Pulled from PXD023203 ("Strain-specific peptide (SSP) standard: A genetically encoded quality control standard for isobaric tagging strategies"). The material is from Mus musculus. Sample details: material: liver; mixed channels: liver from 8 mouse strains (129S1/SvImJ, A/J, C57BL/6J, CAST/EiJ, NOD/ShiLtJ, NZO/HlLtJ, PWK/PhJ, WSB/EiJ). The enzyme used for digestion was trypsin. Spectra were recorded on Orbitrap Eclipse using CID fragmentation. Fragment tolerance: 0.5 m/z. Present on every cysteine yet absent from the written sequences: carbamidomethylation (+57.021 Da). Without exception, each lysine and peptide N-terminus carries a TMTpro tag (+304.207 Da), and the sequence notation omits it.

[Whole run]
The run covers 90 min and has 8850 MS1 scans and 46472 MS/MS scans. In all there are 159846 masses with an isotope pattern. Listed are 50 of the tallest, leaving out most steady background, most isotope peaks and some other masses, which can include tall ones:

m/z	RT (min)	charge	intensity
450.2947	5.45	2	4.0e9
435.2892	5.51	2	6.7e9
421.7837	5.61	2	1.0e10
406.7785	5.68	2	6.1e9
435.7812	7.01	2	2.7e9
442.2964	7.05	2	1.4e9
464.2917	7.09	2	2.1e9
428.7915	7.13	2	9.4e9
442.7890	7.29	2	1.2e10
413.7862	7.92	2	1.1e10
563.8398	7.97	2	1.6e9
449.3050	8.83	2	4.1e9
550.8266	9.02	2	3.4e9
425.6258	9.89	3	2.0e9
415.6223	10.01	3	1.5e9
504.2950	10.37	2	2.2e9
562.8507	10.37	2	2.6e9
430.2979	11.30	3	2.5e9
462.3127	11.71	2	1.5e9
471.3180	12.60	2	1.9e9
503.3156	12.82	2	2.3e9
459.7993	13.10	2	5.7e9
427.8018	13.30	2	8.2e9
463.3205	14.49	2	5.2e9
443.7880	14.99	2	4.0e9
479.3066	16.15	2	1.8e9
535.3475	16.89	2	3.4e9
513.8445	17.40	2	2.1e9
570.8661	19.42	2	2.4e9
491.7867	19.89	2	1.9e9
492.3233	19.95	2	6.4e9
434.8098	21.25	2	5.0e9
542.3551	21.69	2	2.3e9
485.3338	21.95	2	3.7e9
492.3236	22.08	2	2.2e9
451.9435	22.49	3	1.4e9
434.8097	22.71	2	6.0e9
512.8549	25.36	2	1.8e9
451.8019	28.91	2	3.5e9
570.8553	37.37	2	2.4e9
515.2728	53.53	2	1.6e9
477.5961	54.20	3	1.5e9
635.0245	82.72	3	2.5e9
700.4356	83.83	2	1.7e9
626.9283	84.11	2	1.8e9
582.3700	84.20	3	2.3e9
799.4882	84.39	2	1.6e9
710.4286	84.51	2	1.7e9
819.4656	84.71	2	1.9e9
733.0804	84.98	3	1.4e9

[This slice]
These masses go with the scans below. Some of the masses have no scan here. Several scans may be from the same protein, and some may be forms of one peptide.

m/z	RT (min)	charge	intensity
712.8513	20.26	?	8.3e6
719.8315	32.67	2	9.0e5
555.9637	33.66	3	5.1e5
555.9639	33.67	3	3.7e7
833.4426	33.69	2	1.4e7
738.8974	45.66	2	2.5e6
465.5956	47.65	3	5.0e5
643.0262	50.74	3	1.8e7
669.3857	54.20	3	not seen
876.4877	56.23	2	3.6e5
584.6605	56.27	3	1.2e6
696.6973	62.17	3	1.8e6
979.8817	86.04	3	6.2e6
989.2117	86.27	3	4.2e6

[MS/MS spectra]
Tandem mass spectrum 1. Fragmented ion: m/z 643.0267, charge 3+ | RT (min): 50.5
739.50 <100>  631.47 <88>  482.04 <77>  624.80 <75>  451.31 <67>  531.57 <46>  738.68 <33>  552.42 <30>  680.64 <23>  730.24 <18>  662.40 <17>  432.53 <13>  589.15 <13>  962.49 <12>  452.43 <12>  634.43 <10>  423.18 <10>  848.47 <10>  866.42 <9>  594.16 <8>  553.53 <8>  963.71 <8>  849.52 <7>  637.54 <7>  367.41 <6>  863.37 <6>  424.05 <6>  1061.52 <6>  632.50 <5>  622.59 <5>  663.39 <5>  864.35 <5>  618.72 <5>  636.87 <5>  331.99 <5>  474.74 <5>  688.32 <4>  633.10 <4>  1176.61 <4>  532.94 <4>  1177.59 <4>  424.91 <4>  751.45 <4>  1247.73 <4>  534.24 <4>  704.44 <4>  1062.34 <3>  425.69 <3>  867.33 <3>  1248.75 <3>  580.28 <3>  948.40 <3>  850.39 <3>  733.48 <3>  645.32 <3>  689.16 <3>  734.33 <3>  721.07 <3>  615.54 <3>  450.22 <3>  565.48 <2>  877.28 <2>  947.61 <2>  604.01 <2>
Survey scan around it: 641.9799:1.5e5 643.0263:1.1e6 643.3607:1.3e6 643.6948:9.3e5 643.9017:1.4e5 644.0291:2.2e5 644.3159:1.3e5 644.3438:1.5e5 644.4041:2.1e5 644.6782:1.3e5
ID: SSDPTAVVDAQTK
Assignment confidence: high
Source protein: Choline dehydrogenase, mitochondrial (Chdh, Q8BJ64)
Peak identities: 482.04 is b7^2+ | 624.80 is b10^2+ | 451.31 is y1 | 531.57 is b8^2+ | 738.68 is b12^2+ | 552.42 is y2 | 680.64 is y3 | 662.40 is y3-H2O | 432.53 is b6^2+ | 589.15 is b9^2+ | 962.49 is b7 | 452.43 is y1 isotope | 423.18 is b6-H2O^2+ | 848.47 is y5-H2O | 866.42 is y5 | 594.16 is b3 | 553.53 is y2 isotope | 863.37 is b6 | 1061.52 is b8 | 688.32 is b11^2+ | 1176.61 is b9 | 532.94 is y7^2+ | 751.45 is y4 | 1247.73 is b10 | 1062.34 is b8 isotope | 867.33 is y5 isotope | 1248.75 is b10 isotope | 733.48 is y4-H2O

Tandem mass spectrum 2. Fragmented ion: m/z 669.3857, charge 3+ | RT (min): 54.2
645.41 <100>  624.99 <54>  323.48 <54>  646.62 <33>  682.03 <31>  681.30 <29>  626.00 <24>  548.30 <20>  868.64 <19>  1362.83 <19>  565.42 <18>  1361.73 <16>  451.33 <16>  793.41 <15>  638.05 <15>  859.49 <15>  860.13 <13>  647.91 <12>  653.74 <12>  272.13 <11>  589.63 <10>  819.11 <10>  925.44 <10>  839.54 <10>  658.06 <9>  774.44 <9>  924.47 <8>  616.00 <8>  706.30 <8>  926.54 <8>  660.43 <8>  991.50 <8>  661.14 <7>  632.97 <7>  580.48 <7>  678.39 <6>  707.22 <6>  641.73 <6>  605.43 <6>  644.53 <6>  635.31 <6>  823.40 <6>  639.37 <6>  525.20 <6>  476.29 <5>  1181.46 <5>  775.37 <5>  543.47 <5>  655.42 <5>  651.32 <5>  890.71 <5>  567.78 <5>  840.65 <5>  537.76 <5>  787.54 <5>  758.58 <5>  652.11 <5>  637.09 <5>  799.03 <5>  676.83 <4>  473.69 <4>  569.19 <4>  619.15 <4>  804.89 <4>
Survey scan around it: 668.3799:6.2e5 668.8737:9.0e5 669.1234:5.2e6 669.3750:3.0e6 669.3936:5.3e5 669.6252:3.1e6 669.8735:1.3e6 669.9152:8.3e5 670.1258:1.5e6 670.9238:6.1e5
ID: TGATASPSAEALPPK
Assignment confidence: high
Source protein: A-kinase anchor protein 1, mitochondrial (Akap1, O08715)
Peak identities: 645.41 is y3 | 624.99 is b11^2+ | 323.48 is y3^2+ | 681.30 is b12^2+ | 548.30 is y2 | 1361.73 is b12 | 451.33 is y1 | 793.41 is b6 | 589.63 is b10^2+ | 616.00 is b11-H2O^2+ | 706.30 is b5 | 580.48 is b10-H2O^2+ | 635.31 is b4 | 651.32 is y10^2+ | 758.58 is y4

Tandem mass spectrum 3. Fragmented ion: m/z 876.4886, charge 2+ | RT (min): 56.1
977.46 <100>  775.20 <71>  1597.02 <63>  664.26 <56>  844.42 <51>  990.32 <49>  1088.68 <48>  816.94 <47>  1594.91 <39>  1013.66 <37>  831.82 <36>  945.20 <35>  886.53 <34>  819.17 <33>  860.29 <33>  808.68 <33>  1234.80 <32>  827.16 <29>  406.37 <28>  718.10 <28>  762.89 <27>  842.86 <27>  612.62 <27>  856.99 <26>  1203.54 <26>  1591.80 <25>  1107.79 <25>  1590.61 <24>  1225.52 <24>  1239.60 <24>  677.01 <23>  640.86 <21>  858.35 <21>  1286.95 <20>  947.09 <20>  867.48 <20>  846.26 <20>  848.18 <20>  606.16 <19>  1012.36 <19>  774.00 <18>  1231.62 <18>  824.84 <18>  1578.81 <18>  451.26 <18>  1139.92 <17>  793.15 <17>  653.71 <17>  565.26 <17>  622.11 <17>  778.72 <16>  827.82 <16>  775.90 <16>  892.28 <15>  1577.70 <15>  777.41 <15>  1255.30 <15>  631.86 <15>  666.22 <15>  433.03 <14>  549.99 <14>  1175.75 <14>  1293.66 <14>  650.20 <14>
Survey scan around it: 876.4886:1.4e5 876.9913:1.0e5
ID: DEDALEPQVK
Assignment confidence: fairly high
Source protein: A-kinase anchor protein 1, mitochondrial (Akap1, O08715)
Peak identities: 977.46 is b6 | 775.20 is y4 | 664.26 is b3 | 1088.68 is y7 | 1203.54 is y8 | 867.48 is parent-H2O^2+ | 451.26 is y1

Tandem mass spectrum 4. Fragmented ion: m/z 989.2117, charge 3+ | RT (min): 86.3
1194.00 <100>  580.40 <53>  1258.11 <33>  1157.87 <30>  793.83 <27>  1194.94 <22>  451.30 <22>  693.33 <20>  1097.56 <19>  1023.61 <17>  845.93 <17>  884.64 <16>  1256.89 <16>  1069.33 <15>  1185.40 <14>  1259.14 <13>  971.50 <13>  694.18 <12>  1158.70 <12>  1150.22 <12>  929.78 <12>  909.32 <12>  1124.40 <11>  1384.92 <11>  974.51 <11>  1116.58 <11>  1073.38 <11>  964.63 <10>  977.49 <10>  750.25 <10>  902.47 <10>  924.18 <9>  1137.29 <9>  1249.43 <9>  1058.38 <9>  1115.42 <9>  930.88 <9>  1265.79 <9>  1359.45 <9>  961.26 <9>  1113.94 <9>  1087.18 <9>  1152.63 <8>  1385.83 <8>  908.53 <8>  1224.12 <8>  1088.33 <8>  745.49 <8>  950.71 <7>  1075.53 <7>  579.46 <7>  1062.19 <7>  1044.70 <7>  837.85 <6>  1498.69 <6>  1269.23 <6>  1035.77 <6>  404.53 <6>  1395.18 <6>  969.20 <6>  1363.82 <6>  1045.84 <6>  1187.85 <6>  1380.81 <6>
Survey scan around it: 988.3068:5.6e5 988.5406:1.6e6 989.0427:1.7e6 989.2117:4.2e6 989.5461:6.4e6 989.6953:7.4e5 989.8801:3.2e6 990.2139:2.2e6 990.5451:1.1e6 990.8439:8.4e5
ID: VVELLADIVQNSS(+27.99)LEDSQIEK
Assignment confidence: medium
Could also be: VVELLADIVQNS(+27.99)SLEDSQIEK - very low
Source protein: Cytochrome b-c1 complex subunit 1, mitochondrial (Uqcrc1, Q9CZ13)
Peak identities for the first candidate: 1194.00 is b19^2+ | 580.40 is y2 | 1258.11 is b20^2+ | 1157.87 is b8 | 793.83 is b12^2+ | 451.30 is y1 | 693.33 is y3 or b10^2+ | 1023.61 is y6 | 1256.89 is b9 | 1158.70 is b8 isotope | 929.78 is b6 | 1384.92 is b10 | 1073.38 is b17^2+ | 750.25 is b11^2+ | 1137.29 is b18^2+ | 1249.43 is b20-H2O^2+ | 930.88 is b6 isotope | 1265.79 is y8 | 1152.63 is y7 | 1385.83 is b10 isotope | 908.53 is y5 | 745.49 is b4 | 1044.70 is b7 | 404.53 is b1 | 1363.82 is y9-NH3 | 1380.81 is y9

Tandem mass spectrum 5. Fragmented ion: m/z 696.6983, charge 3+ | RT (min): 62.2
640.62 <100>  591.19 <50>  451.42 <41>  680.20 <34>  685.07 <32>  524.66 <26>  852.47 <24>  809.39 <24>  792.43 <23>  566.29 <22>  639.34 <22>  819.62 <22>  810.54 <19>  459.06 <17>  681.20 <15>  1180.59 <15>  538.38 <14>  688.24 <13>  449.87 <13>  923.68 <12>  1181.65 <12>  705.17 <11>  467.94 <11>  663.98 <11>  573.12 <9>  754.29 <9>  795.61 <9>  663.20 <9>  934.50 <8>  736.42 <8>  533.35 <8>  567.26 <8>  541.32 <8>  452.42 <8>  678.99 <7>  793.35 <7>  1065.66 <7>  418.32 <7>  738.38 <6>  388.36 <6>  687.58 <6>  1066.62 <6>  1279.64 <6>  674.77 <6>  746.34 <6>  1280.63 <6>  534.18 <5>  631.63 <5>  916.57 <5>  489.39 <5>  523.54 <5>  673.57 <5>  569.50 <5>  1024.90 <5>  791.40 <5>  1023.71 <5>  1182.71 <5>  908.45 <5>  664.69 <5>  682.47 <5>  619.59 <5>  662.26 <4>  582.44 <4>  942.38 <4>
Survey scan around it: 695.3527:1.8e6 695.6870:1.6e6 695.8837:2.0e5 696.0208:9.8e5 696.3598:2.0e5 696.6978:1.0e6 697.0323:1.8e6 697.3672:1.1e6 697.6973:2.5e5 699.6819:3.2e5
ID: LAQESTMDVENDK
Assignment confidence: high
Source protein: Myosin-1 (Myh1, Q5SX40)
Peak identities: 640.62 is b9^2+ | 591.19 is b8^2+ | 451.42 is y1 | 680.20 is y3 | 809.39 is y4 | 566.29 is y2 | 819.62 is b12^2+ | 681.20 is y3 isotope | 1180.59 is b8 | 1181.65 is b8 isotope | 705.17 is b10^2+ | 467.94 is b6^2+ | 934.50 is b6 | 736.42 is y10^2+ | 533.35 is b7^2+ | 567.26 is y2 isotope | 452.42 is y1 isotope | 1065.66 is b7 | 418.32 is b1 | 1066.62 is b7 isotope | 1279.64 is b9 | 746.34 is b4 | 1280.63 is b9 isotope | 916.57 is b6-H2O | 489.39 is b2 | 908.45 is y5

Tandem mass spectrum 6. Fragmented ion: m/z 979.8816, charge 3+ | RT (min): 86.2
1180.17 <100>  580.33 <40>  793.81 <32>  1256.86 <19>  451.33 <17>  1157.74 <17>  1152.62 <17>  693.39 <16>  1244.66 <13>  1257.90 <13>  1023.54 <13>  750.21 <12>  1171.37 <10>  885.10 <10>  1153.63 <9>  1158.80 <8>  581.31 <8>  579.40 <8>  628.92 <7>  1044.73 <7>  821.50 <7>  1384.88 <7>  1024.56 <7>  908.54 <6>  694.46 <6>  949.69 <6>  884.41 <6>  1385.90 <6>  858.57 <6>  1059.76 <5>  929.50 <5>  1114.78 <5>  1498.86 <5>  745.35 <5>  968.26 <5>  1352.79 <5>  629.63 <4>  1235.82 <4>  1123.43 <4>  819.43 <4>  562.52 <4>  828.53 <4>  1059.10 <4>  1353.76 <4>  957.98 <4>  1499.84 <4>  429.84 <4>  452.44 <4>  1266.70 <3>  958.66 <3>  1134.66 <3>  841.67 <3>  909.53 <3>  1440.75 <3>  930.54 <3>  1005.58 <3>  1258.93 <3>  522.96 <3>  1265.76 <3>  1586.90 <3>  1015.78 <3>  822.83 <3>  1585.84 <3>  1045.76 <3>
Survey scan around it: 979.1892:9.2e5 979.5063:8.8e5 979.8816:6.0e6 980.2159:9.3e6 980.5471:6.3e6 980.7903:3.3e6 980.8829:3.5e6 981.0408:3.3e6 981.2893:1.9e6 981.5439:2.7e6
ID: VVELLADIVQNSSLEDSQIEK
Assignment confidence: high
Source protein: Cytochrome b-c1 complex subunit 1, mitochondrial (Uqcrc1, Q9CZ13)
Peak identities: 580.33 is y2 | 793.81 is b12^2+ | 1256.86 is b9 | 451.33 is y1 | 1157.74 is b8 | 1152.62 is y7 | 693.39 is y3 | 1257.90 is b9 isotope | 1023.54 is y6 | 750.21 is b11^2+ | 1158.80 is b8 isotope | 581.31 is y2 isotope | 1044.73 is b7 | 821.50 is y4 | 1384.88 is b10 | 1024.56 is y6 isotope | 908.54 is y5 | 694.46 is y3 isotope | 1385.90 is b10 isotope | 858.57 is b5 | 929.50 is b6 | 1498.86 is b11 | 745.35 is b4 | 1352.79 is y9 | 1059.10 is b17^2+ | 1353.76 is y9 isotope | 1499.84 is b11 isotope | 452.44 is y1 isotope | 1134.66 is y7-H2O | 909.53 is y5 isotope | 930.54 is b6 isotope | 1265.76 is y8 | 1586.90 is b12 isotope | 1585.84 is b12 | 1045.76 is b7 isotope

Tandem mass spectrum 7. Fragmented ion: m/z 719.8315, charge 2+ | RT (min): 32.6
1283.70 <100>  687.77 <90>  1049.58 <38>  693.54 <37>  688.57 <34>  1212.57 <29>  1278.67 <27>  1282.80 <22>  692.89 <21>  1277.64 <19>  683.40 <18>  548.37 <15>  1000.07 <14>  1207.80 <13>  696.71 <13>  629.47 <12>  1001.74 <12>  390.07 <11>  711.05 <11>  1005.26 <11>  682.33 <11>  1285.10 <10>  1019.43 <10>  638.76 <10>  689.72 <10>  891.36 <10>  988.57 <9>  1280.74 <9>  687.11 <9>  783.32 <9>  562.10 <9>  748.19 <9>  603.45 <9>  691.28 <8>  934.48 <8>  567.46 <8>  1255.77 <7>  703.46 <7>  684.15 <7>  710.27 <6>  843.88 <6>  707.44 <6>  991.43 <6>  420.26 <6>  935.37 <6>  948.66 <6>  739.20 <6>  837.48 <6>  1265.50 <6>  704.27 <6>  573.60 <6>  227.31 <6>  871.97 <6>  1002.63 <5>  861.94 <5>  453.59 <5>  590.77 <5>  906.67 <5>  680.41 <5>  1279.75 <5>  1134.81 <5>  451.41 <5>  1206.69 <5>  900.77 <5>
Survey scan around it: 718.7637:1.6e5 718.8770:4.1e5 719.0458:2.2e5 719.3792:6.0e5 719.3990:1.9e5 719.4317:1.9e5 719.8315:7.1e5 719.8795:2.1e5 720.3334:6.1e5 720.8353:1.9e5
ID: EGAEGWDYAH
Assignment confidence: high
Source protein: Choline dehydrogenase, mitochondrial (Chdh, Q8BJ64)
Peak identities: 1283.70 is b9 | 1049.58 is b7 | 1212.57 is b8 | 390.07 is y3 | 711.05 is parent-H2O^2+ | 1005.26 is y9 | 562.10 is b3 | 748.19 is y6 | 691.28 is y5 or b4 | 934.48 is b6 | 935.37 is b6 isotope | 1265.50 is b9-H2O | 227.31 is y2

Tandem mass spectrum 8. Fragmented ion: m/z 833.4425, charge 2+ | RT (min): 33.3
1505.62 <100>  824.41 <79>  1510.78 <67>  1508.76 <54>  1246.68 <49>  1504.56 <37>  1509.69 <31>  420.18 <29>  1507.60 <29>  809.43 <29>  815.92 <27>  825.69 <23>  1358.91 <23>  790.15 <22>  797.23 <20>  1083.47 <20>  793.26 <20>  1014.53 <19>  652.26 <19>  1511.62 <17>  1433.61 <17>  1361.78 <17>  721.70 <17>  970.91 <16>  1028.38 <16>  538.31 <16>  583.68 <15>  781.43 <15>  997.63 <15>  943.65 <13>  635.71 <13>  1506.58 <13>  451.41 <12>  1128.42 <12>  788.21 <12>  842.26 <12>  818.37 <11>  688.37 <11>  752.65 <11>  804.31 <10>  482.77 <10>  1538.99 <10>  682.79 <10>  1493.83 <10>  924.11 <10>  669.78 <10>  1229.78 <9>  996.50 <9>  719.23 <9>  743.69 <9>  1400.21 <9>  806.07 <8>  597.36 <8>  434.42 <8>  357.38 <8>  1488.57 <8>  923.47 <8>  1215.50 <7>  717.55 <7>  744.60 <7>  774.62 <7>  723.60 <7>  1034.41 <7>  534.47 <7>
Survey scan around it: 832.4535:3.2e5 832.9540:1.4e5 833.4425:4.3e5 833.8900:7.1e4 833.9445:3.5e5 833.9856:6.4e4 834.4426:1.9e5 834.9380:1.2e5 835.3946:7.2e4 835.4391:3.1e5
ID: DYCVTANSK
Assignment confidence: high
Source protein: L-lactate dehydrogenase A chain (Ldha, P06151)
Peak identities: 1246.68 is y8 | 420.18 is b1 | 1083.47 is y7 | 1014.53 is b6 | 652.26 is y3 | 538.31 is y2 | 451.41 is y1 | 1128.42 is b7 | 842.26 is b4 | 996.50 is b6-H2O | 923.47 is y6 | 1215.50 is b8 | 723.60 is y4

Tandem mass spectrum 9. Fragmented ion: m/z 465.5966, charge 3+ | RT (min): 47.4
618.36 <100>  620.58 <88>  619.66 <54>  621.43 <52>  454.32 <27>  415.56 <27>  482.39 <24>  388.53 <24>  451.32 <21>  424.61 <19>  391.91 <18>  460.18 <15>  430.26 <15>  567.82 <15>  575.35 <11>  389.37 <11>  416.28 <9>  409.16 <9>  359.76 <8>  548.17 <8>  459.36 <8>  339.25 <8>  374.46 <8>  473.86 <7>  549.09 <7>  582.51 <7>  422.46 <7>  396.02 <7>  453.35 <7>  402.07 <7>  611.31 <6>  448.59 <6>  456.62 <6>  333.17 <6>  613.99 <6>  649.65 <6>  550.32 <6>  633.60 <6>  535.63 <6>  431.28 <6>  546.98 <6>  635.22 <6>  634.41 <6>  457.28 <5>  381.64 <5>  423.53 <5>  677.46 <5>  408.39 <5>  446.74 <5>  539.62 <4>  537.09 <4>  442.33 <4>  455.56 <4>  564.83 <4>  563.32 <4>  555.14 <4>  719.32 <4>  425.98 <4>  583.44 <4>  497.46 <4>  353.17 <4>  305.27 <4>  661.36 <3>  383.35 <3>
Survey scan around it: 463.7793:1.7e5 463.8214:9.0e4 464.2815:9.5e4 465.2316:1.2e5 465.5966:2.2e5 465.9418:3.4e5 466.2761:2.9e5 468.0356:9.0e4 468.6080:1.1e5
ID: MLQVASQASR
Assignment confidence: very low
Source protein: WW domain-binding protein 2 (Wbp2, P97765), if the peptide is right
Peak identities: 424.61 is b5^2+ | 359.76 is y7^2+ | 548.17 is y5 | 333.17 is y3 | 677.46 is b3

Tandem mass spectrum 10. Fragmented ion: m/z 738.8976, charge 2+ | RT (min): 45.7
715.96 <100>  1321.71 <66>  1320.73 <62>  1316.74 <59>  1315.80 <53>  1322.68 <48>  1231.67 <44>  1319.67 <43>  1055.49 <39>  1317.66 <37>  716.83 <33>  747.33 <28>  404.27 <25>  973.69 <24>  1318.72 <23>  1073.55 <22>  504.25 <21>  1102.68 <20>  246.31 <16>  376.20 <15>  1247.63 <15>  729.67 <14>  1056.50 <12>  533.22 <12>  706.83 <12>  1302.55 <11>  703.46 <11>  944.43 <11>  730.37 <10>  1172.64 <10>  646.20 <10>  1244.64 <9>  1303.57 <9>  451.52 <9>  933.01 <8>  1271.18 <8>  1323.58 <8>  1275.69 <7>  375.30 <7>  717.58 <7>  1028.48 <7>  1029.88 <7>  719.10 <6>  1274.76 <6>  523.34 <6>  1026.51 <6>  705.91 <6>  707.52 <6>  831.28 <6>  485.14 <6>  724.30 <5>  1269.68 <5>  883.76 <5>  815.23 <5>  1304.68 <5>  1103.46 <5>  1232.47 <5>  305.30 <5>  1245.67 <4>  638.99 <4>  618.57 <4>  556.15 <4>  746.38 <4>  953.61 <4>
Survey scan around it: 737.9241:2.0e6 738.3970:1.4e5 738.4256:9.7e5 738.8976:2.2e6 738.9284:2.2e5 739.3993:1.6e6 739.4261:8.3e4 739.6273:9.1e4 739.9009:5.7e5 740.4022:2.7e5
ID: VT(+27.99)LTPEEEAR
Assignment confidence: fairly high
Source protein: L-lactate dehydrogenase A chain (Ldha, P06151)
Peak identities: 1231.67 is b8 | 747.33 is b4 | 404.27 is b1 | 973.69 is b6 | 1073.55 is y9 | 504.25 is y4 | 1102.68 is b7 | 246.31 is y2 | 376.20 is a1 | 533.22 is b2 | 1302.55 is b9 | 944.43 is y8 | 730.37 is y6 | 646.20 is b3 | 1303.57 is b9 isotope | 375.30 is y3 | 1274.76 is a9 | 831.28 is y7 | 618.57 is a3

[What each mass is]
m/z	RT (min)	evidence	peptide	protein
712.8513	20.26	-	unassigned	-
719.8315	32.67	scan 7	EGAEGWDYAH	Chdh
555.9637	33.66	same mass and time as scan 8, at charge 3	DYCVTANSK	Ldha
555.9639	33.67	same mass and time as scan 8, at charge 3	DYCVTANSK	Ldha
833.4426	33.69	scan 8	DYCVTANSK	Ldha
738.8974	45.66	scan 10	VT(+27.99)LTPEEEAR	Ldha
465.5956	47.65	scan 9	MLQVASQASR (only a guess)	Wbp2, if the peptide is right
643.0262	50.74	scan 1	SSDPTAVVDAQTK	Chdh
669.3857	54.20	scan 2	TGATASPSAEALPPK	Akap1
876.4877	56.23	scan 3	DEDALEPQVK	Akap1
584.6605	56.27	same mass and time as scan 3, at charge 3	DEDALEPQVK	Akap1
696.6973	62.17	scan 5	LAQESTMDVENDK	Myh1
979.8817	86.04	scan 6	VVELLADIVQNSSLEDSQIEK	Uqcrc1
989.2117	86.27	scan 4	VVELLADIVQNSS(+27.99)LEDSQIEK (site uncertain)	Uqcrc1

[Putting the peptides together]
- Scans 1 and 7: 2 peptides of Choline dehydrogenase, mitochondrial (Chdh, Q8BJ64). These scans cover residues 155-164 and 523-535 of its 596 residues.
- Scans 2 and 3: 2 peptides of A-kinase anchor protein 1, mitochondrial (Akap1, O08715). These scans cover residues 271-280 and 373-387 of its 857 residues.
- Scans 8 and 10: 2 peptides of L-lactate dehydrogenase A chain (Ldha, P06151). These scans cover residues 82-90 and 306-315 of its 332 residues.